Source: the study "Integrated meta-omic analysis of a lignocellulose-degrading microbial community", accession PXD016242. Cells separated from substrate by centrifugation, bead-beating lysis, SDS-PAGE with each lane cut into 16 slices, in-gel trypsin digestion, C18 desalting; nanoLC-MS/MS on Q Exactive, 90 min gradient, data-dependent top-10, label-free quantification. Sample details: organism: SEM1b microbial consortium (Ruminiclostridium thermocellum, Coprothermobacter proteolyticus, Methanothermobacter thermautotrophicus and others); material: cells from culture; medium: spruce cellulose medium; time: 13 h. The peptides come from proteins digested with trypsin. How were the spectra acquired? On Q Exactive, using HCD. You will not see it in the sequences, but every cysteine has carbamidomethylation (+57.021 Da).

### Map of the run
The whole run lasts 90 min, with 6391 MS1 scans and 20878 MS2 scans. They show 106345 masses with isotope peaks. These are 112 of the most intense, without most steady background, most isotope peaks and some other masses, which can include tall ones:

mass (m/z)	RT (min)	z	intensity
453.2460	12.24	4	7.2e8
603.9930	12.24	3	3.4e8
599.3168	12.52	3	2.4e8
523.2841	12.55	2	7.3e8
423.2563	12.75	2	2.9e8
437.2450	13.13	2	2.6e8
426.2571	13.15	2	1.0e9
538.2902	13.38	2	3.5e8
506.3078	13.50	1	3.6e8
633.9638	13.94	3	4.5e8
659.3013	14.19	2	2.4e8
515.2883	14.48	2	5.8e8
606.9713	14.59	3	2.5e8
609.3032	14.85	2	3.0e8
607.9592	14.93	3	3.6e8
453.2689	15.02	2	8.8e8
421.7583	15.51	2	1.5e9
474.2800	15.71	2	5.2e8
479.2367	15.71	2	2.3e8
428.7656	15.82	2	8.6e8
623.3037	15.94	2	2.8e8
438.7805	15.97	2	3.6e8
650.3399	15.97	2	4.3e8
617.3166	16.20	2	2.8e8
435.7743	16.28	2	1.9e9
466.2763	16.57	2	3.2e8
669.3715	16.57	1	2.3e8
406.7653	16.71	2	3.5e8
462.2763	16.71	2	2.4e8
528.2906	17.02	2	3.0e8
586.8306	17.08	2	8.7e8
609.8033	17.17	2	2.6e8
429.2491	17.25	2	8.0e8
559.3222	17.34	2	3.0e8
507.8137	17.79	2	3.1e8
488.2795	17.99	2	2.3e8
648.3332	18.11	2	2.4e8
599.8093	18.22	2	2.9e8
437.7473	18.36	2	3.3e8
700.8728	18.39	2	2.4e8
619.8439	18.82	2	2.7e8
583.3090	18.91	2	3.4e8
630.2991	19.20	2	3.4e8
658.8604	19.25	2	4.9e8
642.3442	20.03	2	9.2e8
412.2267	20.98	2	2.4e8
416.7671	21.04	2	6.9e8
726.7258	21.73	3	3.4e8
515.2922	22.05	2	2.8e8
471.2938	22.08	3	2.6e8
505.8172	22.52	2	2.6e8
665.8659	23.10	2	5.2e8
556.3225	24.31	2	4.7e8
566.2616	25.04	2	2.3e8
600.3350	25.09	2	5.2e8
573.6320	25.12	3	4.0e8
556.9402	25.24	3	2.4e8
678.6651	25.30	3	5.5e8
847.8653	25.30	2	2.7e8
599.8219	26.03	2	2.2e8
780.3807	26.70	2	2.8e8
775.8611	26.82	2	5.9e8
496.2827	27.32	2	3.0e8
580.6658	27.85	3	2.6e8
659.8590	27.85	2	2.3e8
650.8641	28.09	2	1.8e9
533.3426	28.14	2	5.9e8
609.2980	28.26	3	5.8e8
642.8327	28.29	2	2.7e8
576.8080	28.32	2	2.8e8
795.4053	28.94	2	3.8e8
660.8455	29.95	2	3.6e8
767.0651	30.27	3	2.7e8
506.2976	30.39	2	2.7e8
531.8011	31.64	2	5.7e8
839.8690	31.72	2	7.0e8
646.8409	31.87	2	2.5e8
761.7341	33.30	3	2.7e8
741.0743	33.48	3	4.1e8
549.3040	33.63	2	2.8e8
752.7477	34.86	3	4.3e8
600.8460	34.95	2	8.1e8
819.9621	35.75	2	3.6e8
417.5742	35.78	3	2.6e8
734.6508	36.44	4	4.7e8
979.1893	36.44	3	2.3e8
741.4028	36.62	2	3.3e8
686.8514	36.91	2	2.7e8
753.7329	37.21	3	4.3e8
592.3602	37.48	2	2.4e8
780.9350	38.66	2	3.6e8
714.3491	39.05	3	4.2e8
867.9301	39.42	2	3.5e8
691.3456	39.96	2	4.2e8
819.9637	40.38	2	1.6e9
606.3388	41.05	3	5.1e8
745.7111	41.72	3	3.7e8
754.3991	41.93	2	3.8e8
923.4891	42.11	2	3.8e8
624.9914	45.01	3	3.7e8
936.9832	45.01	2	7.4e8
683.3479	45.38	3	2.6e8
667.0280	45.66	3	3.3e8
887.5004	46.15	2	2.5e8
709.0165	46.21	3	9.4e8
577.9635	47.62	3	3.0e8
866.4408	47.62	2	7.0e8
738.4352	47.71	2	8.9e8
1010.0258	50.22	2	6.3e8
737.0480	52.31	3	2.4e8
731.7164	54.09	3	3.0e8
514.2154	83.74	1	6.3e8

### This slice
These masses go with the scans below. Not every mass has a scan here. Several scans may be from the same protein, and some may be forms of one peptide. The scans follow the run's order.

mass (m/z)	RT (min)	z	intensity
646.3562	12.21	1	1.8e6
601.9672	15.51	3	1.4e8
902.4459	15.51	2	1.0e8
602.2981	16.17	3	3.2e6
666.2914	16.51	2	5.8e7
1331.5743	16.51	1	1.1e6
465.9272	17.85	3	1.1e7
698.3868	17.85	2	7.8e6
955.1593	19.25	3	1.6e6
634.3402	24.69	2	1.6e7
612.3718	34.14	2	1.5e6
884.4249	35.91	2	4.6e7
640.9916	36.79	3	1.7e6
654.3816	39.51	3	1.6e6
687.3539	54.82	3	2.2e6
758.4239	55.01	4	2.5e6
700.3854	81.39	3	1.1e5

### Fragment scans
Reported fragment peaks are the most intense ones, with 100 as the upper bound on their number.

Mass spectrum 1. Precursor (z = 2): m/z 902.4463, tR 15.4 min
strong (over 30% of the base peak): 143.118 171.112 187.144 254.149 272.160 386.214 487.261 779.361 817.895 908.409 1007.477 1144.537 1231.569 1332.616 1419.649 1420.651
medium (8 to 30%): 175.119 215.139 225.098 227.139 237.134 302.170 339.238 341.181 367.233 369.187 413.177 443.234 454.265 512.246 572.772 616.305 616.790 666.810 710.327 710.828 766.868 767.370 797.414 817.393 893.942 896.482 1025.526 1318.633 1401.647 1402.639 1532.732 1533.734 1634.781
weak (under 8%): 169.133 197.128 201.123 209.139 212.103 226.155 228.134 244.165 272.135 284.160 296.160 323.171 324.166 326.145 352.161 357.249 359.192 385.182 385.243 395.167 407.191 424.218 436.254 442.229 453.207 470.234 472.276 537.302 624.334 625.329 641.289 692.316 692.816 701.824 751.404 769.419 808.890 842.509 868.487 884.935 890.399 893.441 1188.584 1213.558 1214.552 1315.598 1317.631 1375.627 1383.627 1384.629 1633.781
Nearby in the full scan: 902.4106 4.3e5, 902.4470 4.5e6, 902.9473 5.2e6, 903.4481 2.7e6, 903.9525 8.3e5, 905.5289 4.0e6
Proposed peptide: GITISTSHVEYETPNR
Confidence: 99%
Source protein: Elongation factor Tu (tuf, A0A1H3D2Z4, Tepidimicrobium xylanilyticum)
Fragment matches: a2 = 143.118 | b2 = 171.112 | y1 = 175.119 | internal IT-CO = 187.144 | internal IT-H2O = 197.128 | internal IS = 201.123 | internal HV-CO = 209.139 | internal PN = 212.103 | internal IT = 215.139 | internal SH = 225.098 | internal HV = 237.134 | a3 = 244.165 | b3-H2O = 254.149 | y2-NH3 = 272.135 | b3 = 272.160 | internal TIS-H2O = 284.160 | internal TIS = 302.170 | internal SHV = 324.166 | internal TSH = 326.145 | a4 = 357.249 | b4-H2O = 367.233 | y3-NH3 = 369.187 | b4 = 385.243 | y3 = 386.214 | internal STSH = 413.177 | internal SHVE = 453.207 | b5-H2O = 454.265 | y4-NH3 = 470.234 | b5 = 472.276 | y4 = 487.261 | y9²⁺ = 572.772 | y5 = 616.305 | y11²⁺ = 666.810 | y12²⁺ = 710.327 | y12²⁺ 13C = 710.828 | y13²⁺ = 766.868 | y13²⁺ 13C = 767.370 | a8 = 769.419 | y6 = 779.361 | b8 = 797.414 | y14²⁺ = 817.393 | y14²⁺ 13C = 817.895 | a9 = 868.487 | y7-H2O = 890.399 | precursor-H2O²⁺ = 893.441 | precursor-H2O²⁺ 13C = 893.942 | b9 = 896.482 | y7 = 908.409 | y8 = 1007.477 | b10 = 1025.526 | y9 = 1144.537 | b11 = 1188.584 | y10-H2O = 1213.558 | y10-NH3 = 1214.552 | y10 = 1231.569 | y11-NH3 = 1315.598 | b12 = 1317.631 | y11 = 1332.616 | y12-H2O = 1401.647 | y12-H2O 13C = 1402.639 | y12 = 1419.649 | y12 13C = 1420.651 | y13 = 1532.732 | y13 13C = 1533.734 | y14 = 1633.781 | y14 13C = 1634.781

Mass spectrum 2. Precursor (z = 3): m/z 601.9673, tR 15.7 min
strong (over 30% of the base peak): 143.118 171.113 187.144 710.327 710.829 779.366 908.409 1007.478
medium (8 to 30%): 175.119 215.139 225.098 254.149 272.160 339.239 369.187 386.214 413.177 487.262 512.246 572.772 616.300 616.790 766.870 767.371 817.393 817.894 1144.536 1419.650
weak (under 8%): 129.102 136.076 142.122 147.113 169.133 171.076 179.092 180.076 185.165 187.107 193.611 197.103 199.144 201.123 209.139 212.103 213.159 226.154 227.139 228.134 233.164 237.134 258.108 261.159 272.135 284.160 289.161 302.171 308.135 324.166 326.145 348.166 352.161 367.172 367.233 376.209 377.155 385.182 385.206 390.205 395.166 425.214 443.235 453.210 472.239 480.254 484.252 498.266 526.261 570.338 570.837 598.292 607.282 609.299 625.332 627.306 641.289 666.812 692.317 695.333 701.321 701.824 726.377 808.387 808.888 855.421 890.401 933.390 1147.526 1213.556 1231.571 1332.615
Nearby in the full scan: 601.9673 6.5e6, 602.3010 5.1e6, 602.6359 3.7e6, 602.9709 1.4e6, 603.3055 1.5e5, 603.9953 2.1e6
The same neutral mass as scan 1, in a different charge state and at about the same time. Shared peaks include scan 1's y9²⁺, y10, y11, y11²⁺, y12, y12²⁺, y13²⁺ and y14²⁺.
Proposed peptide: GITISTSHVEYETPNR
Confidence: 99%
Source protein: Elongation factor Tu (tuf, A0A1H3D2Z4, Tepidimicrobium xylanilyticum)
Fragment matches: imm. Y = 136.076 | a2 = 143.118 | b2 = 171.113 | y1 = 175.119 | internal IT-CO = 187.144 | y3²⁺ = 193.611 | internal SH-CO = 197.103 | internal IS = 201.123 | internal HV-CO = 209.139 | internal PN = 212.103 | internal IT = 215.139 | internal SH = 225.098 | internal HV = 237.134 | b3-H2O = 254.149 | y2-NH3 = 272.135 | b3 = 272.160 | internal TIS-H2O = 284.160 | y2 = 289.161 | internal TIS = 302.171 | internal TSH-H2O = 308.135 | internal SHV = 324.166 | internal TSH = 326.145 | b4-H2O = 367.233 | y3-NH3 = 369.187 | y3 = 386.214 | b8-H2O²⁺ = 390.205 | internal STSH = 413.177 | internal TSHV = 425.214 | internal SHVE = 453.210 | y4 = 487.262 | y9²⁺ = 572.772 | y5-H2O = 598.292 | y10-H2O²⁺ = 607.282 | y5 = 616.300 | y11²⁺ = 666.812 | y12-H2O²⁺ = 701.321 | y12-H2O²⁺ 13C = 701.824 | y12²⁺ = 710.327 | y12²⁺ 13C = 710.829 | y13²⁺ = 766.870 | y13²⁺ 13C = 767.371 | y6 = 779.366 | y14-H2O²⁺ = 808.387 | y14-H2O²⁺ 13C = 808.888 | y14²⁺ = 817.393 | y14²⁺ 13C = 817.894 | y7-H2O = 890.401 | y7 = 908.409 | y8 = 1007.478 | y9 = 1144.536 | y10-H2O = 1213.556 | y10 = 1231.571 | y11 = 1332.615 | y12 = 1419.650

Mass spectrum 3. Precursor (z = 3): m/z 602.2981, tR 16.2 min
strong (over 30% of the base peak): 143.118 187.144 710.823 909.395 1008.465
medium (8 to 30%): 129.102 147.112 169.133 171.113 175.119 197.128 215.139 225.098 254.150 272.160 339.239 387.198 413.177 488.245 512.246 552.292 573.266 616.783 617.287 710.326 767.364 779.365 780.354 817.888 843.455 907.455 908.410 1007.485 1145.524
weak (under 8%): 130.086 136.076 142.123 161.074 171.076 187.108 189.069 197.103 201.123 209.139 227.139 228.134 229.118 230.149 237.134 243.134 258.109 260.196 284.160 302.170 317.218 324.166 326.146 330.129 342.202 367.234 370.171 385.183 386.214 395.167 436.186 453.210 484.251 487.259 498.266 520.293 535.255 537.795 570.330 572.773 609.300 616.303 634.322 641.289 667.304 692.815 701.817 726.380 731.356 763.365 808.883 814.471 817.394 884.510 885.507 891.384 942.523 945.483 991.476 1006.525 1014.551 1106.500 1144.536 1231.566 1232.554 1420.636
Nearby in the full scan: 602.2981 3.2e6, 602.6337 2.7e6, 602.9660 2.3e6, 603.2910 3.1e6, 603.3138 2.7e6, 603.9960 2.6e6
Against scan 2, the neutral mass is about 0.99 Da heavier. Recurring here: scan 2's b2, b3 and y1. Moved by the same mass: scan 2's y3 to 387.198, y4 to 488.245, y5 to 617.287, y6 to 780.354, y7 to 909.395.
Proposed peptide: GITISTSHVEYETPN[Deamidated]R
Confidence: 98%
Source protein: Elongation factor Tu (tuf, A0A1H3D2Z4, Tepidimicrobium xylanilyticum)
Fragment matches: imm. Y = 136.076 | a2 = 143.118 | b2 = 171.113 | y1 = 175.119 | internal IT-CO = 187.144 | internal SH-CO = 197.103 | internal IT-H2O = 197.128 | internal IS = 201.123 | internal HV-CO = 209.139 | internal IT = 215.139 | internal SH = 225.098 | internal VE = 229.118 | internal HV = 237.134 | b3-H2O = 254.150 | b3 = 272.160 | internal TIS-H2O = 284.160 | internal TIS = 302.170 | internal SHV = 324.166 | internal TSH = 326.146 | b4-H2O = 367.234 | y3-NH3 = 370.171 | y3 = 387.198 | internal STSH = 413.177 | internal SHVE = 453.210 | y4 = 488.245 | y9²⁺ = 573.266 | y10²⁺ = 616.783 | y5 = 617.287 | y11²⁺ = 667.304 | y12-H2O²⁺ = 701.817 | y12²⁺ = 710.823 | y13²⁺ = 767.364 | y6 = 780.354 | y14-H2O²⁺ = 808.883 | y14²⁺ = 817.888 | y7-H2O = 891.384 | y7 = 909.395 | y8 = 1008.465 | y9 = 1145.524 | y10 = 1232.554 | y12 = 1420.636

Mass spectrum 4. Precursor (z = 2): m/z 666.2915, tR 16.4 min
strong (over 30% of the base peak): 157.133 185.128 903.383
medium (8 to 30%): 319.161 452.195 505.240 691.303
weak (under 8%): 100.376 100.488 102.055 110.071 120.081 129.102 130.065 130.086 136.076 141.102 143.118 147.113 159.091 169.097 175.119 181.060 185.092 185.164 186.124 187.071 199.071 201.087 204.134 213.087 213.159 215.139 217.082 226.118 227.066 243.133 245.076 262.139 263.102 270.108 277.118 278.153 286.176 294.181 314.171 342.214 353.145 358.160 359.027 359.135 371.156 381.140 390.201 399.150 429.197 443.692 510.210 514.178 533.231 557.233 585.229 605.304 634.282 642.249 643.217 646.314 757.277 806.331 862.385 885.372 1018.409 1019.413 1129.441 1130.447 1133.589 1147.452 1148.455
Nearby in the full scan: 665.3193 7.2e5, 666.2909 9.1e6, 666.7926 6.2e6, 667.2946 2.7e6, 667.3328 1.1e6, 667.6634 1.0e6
Proposed peptide: AIEDPDGEWGDK
Confidence: 99%
Source protein: Elongation factor Tu (tuf, A0A1H3D2Z4, Tepidimicrobium xylanilyticum)
Fragment matches: imm. E = 102.055 | y1-H2O = 129.102 | y1-NH3 = 130.086 | y1 = 147.113 | a2 = 157.133 | imm. W = 159.091 | internal DP-CO = 185.092 | b2 = 185.128 | internal GE = 187.071 | internal DP = 213.087 | internal IE-CO = 215.139 | internal ED-CO = 217.082 | internal ED-H2O = 227.066 | internal IE = 243.133 | internal ED = 245.076 | y2 = 262.139 | internal PDG = 270.108 | a3 = 286.176 | b3 = 314.171 | y3 = 319.161 | internal IED = 358.160 | internal WGD = 359.135 | internal PDGE = 399.150 | b4 = 429.197 | y8²⁺ = 452.195 | y4 = 505.240 | internal PDGEW = 585.229 | y5 = 634.282 | internal PDGEWG = 642.249 | y6 = 691.303 | y7 = 806.331 | y8-H2O = 885.372 | y8 = 903.383 | y9 = 1018.409 | y9 13C = 1019.413 | y10-H2O = 1129.441 | y10-H2O 13C = 1130.447 | y10 = 1147.452 | y10 13C = 1148.455

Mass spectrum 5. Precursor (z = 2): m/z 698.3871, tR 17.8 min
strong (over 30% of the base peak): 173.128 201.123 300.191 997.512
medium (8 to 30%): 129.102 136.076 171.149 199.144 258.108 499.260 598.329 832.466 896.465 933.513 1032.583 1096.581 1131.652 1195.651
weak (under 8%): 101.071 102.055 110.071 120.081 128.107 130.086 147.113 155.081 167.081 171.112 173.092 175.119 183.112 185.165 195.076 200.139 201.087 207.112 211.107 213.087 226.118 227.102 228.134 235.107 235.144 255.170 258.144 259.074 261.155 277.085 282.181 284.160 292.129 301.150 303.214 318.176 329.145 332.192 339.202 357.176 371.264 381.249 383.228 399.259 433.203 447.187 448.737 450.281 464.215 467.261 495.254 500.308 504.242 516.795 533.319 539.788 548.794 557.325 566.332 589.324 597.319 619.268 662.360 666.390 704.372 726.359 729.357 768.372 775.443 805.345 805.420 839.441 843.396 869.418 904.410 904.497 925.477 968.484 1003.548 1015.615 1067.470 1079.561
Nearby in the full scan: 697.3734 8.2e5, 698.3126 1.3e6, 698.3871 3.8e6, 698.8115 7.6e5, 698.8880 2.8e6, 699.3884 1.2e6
Proposed peptide: TVVVTGVE[Methyl]M[Oxidation]FRK
Confidence: 40%
Not ruled out: another sequence or form, probability 60%
Source protein: Elongation factor Tu (tuf, A0A1H3D2Z4, Tepidimicrobium xylanilyticum), if the peptide is right
Fragment matches: imm. F = 120.081 | y1-H2O = 129.102 | y1-NH3 = 130.086 | y1 = 147.113 | internal VV-CO = 171.149 | a2 = 173.128 | b2-H2O = 183.112 | internal VV = 199.144 | b2 = 201.123 | internal VTG = 258.144 | b3-H2O = 282.181 | b3 = 300.191 | y2 = 303.214 | a4 = 371.264 | b4-H2O = 381.249 | b4 = 399.259 | internal GVE[Methyl]M[Oxidation] = 447.187 | y7²⁺ = 448.737 | y3 = 450.281 | y8-CH4SO²⁺ = 467.261 | y8²⁺ = 499.260 | b5 = 500.308 | y9-CH4SO²⁺ = 516.795 | y4-CH4SO = 533.319 | y9-H2O²⁺ = 539.788 | y9²⁺ = 548.794 | b6 = 557.325 | y10-CH4SO²⁺ = 566.332 | y10-H2O²⁺ = 589.324 | y4 = 597.319 | y10²⁺ = 598.329 | precursor-CH4SO²⁺ = 666.390 | y6-CH4SO = 775.443 | y7-CH4SO = 832.466 | y6 = 839.441 | y7 = 896.465 | y8-CH4SO = 933.513 | y8 = 997.512 | y9-CH4SO = 1032.583 | y9-NH3 = 1079.561 | y9 = 1096.581 | y10-CH4SO = 1131.652 | y10 = 1195.651

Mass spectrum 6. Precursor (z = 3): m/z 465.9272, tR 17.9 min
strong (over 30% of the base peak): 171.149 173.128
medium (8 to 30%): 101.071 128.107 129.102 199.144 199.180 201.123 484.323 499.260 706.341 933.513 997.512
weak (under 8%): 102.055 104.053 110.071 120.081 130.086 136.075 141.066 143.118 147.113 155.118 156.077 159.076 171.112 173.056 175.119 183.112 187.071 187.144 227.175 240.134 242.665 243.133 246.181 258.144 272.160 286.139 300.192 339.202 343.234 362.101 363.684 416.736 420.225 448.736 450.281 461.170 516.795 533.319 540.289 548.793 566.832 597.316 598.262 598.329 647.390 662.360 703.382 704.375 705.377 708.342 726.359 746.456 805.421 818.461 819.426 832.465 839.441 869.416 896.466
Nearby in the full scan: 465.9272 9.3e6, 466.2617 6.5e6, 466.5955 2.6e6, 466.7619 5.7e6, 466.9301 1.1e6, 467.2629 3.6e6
Proposed peptide: none found

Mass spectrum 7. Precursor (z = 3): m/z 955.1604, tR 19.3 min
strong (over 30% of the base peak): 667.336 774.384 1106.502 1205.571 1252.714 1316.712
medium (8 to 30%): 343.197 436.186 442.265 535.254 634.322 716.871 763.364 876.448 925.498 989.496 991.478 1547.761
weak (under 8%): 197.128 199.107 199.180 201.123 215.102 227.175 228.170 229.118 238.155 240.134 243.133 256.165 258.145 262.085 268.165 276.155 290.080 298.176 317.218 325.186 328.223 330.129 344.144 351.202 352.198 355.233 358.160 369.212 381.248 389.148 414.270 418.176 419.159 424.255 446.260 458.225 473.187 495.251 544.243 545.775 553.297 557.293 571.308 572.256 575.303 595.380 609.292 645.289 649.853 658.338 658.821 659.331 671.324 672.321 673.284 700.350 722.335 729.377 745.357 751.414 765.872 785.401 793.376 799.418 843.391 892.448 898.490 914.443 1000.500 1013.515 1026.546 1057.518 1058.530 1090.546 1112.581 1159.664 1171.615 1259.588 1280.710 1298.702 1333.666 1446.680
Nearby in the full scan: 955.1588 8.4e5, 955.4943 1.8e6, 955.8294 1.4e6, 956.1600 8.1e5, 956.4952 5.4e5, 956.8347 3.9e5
Proposed peptide: unidentified

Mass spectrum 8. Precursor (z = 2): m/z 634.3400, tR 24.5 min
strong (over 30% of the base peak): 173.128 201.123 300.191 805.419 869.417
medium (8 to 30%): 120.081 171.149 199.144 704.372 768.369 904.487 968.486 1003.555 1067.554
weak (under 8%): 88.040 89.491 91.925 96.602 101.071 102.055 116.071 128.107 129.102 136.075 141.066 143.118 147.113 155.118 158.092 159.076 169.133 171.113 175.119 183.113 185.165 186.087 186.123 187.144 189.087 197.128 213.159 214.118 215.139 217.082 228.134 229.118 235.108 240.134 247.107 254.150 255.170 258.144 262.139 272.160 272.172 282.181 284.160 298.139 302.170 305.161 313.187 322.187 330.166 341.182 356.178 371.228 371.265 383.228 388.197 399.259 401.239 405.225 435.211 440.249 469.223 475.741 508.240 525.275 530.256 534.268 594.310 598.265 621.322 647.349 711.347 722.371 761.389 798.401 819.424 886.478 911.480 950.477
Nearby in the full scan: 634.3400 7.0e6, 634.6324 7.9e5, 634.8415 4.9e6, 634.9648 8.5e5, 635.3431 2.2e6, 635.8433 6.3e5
Proposed peptide: TVVVTGVE[Methyl]M[Oxidation]FR
Confidence: 35%
Not ruled out: another sequence or form, probability 65%
Source protein: Elongation factor Tu (tuf, A0A1H3D2Z4, Tepidimicrobium xylanilyticum), if the peptide is right
Fragment matches: imm. F = 120.081 | internal TG-H2O = 141.066 | y1-NH3 = 158.092 | internal TG = 159.076 | internal VV-CO = 171.149 | a2 = 173.128 | y1 = 175.119 | b2-H2O = 183.113 | internal VV = 199.144 | b2 = 201.123 | internal VTG-H2O = 240.134 | internal VTG = 258.144 | b3-H2O = 282.181 | b3 = 300.191 | y2-NH3 = 305.161 | y2 = 322.187 | y5²⁺ = 356.178 | a4 = 371.265 | b4 = 399.259 | y3-CH4SO = 405.225 | y7²⁺ = 435.211 | y3 = 469.223 | y8-H2O²⁺ = 475.741 | y9-H2O²⁺ = 525.275 | y5-CH4SO = 647.349 | y6-CH4SO = 704.372 | y5 = 711.347 | y6 = 768.369 | y7-CH4SO = 805.419 | y7 = 869.417 | y8-CH4SO = 904.487 | y8-H2O = 950.477 | y8 = 968.486 | y9-CH4SO = 1003.555 | y9 = 1067.554

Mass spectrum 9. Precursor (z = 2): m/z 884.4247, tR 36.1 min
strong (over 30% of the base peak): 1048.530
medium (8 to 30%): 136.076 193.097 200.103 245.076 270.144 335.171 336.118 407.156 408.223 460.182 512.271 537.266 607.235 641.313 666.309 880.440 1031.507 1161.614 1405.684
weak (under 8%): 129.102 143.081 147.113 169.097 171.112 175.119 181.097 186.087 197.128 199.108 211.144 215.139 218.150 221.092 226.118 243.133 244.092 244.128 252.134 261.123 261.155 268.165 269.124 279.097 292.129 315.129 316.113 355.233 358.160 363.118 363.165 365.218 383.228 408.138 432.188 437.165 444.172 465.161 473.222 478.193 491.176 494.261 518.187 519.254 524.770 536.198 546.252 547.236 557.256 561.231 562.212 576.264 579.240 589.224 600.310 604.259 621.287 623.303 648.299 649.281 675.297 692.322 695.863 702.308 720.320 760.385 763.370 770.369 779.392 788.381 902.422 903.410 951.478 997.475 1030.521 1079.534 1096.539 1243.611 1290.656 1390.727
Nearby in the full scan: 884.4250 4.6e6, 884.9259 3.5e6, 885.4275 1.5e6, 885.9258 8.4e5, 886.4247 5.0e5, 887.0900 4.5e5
Proposed peptide: no confident match

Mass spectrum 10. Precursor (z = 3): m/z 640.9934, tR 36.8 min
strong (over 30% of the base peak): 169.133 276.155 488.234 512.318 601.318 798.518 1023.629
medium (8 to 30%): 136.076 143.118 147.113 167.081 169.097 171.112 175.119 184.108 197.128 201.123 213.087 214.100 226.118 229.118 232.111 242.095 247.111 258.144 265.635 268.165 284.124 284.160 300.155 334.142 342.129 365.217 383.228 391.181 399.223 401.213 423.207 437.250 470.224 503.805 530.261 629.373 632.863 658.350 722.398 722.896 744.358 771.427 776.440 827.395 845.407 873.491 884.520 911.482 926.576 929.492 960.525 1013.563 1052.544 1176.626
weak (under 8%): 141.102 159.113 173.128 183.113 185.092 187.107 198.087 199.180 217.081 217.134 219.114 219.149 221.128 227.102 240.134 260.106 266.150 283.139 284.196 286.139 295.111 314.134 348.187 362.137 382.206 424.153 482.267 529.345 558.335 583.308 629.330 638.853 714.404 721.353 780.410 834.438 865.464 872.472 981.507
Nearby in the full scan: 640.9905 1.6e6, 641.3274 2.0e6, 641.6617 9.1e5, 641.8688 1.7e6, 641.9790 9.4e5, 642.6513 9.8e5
Proposed peptide: unknown

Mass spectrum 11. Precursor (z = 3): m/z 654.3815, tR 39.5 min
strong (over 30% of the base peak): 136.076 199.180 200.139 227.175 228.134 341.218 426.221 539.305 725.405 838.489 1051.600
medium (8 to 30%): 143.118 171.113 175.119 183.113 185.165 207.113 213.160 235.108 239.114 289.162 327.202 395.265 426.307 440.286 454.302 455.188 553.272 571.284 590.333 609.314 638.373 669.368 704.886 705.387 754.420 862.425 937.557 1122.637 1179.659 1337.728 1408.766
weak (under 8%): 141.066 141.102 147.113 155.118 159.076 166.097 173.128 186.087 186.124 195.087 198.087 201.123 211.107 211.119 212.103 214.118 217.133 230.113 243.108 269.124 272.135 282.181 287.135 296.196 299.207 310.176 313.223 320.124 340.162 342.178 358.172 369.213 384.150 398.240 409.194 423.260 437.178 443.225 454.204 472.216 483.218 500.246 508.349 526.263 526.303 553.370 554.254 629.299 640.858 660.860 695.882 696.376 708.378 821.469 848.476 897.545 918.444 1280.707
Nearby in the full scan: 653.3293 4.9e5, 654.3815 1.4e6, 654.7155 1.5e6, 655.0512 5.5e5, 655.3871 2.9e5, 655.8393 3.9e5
Proposed peptide: no reliable match

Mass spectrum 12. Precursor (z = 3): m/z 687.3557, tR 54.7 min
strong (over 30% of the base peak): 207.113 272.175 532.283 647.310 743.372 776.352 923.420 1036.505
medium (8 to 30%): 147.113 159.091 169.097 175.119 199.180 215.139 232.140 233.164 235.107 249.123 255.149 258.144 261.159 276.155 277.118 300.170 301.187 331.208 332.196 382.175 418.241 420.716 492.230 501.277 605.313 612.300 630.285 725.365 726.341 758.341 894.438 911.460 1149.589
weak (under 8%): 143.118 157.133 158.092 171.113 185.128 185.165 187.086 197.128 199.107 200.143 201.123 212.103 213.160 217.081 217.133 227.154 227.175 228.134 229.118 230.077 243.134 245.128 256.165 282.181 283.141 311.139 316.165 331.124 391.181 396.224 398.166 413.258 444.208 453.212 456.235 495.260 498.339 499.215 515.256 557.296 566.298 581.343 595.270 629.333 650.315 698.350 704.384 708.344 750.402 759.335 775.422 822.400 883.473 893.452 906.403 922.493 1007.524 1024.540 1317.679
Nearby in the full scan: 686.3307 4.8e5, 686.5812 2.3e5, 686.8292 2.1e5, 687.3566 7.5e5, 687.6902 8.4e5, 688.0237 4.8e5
Proposed peptide: not identified

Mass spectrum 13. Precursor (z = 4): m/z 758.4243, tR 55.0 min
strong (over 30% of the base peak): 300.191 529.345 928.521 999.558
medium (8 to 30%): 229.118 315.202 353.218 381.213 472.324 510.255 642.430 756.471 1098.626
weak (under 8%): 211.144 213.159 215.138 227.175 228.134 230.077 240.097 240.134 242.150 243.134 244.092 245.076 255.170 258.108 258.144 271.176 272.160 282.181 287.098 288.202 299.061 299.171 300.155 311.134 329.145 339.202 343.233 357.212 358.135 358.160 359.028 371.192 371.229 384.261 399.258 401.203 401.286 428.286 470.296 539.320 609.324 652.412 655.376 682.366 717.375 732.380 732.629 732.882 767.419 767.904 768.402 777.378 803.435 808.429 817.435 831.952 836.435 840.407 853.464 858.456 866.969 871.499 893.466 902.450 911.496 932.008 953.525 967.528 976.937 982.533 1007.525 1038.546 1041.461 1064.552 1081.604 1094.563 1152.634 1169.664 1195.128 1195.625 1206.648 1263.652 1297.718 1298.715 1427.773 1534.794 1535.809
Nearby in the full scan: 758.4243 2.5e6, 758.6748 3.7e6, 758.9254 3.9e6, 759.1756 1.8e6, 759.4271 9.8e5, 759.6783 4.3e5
Proposed peptide: TVVVTGVEMFRKILEEAQAGDNIGALLR isolated at M+1
Confidence: 90%
Source protein: Elongation factor Tu (tuf, A0A1H3D2Z4, Tepidimicrobium xylanilyticum)
Fragment matches: internal LE-CO = 215.138 | internal IL = 227.175 | internal NI = 228.134 | internal VE = 229.118 | internal DN = 230.077 | internal VTG-H2O = 240.134 | internal IGA = 242.150 | internal LE = 243.134 | internal AGD = 244.092 | internal VTG = 258.144 | y2-NH3 = 271.176 | b3-H2O = 282.181 | internal GDN = 287.098 | y2 = 288.202 | b3 = 300.191 | internal EAQ-H2O = 311.134 | internal EAQ = 329.145 | internal VVTG = 357.212 | internal AGDN = 358.135 | y3-NH3 = 384.261 | b4 = 399.258 | y3 = 401.286 | y4 = 472.324 | y5 = 529.345 | b6-H2O = 539.320 | y6 = 642.430 | y7 = 756.471 | y8 = 871.499 | y9-NH3 = 911.496 | y9 = 928.521 | y10-NH3 = 982.533 | y10 = 999.558

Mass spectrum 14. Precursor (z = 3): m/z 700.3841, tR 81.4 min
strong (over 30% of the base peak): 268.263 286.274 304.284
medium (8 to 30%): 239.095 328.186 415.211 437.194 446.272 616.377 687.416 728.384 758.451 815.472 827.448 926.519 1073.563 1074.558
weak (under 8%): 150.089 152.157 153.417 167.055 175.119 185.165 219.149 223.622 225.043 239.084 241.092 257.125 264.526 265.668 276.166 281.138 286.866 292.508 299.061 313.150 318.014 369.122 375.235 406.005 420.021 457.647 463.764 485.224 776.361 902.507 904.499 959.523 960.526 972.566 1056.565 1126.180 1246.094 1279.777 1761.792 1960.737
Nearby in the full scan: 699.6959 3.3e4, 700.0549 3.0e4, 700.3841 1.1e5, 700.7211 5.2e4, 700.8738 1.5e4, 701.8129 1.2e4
Proposed peptide: not identified
Some peaks fit a peptide that may have been co-isolated: KIEDIEVVVNGSGAAGIAVTR/3 at m/z 700.05, with y1 = 175.119 | y2 = 276.166 | y3 = 375.235 | y4 = 446.272 | y6 = 616.377 | y7 = 687.416 | b6 = 728.384 | y8 = 758.451 | y9 = 815.472 | b7 = 827.448 | y10 = 902.507 | b8 = 926.519 | y11 = 959.523 | y12 = 1073.563

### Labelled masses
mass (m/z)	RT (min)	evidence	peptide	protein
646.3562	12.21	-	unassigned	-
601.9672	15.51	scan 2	GITISTSHVEYETPNR	tuf
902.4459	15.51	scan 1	GITISTSHVEYETPNR	tuf
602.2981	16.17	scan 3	GITISTSHVEYETPN[Deamidated]R	tuf
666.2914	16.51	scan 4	AIEDPDGEWGDK	tuf
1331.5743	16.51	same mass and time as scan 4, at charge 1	AIEDPDGEWGDK	tuf
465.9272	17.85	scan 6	unassigned	-
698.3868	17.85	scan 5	TVVVTGVE[Methyl]M[Oxidation]FRK (only a guess)	tuf, if the peptide is right
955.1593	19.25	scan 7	unassigned	-
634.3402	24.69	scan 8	TVVVTGVE[Methyl]M[Oxidation]FR (only a guess)	tuf, if the peptide is right
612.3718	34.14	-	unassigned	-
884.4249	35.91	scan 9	unassigned	-
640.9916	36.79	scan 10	unassigned	-
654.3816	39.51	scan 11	unassigned	-
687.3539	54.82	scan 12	unassigned	-
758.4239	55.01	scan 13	TVVVTGVEMFRKILEEAQAGDNIGALLR isolated at M+1	tuf
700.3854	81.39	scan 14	unassigned	-

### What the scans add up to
- Scans 1, 2, 3, 4 and 13: 3 peptides of Elongation factor Tu (tuf, A0A1H3D2Z4, Tepidimicrobium xylanilyticum). These scans cover residues 61-76, 179-190 and 256-283 of its 397 residues. Scans 5 and 8 may belong here too.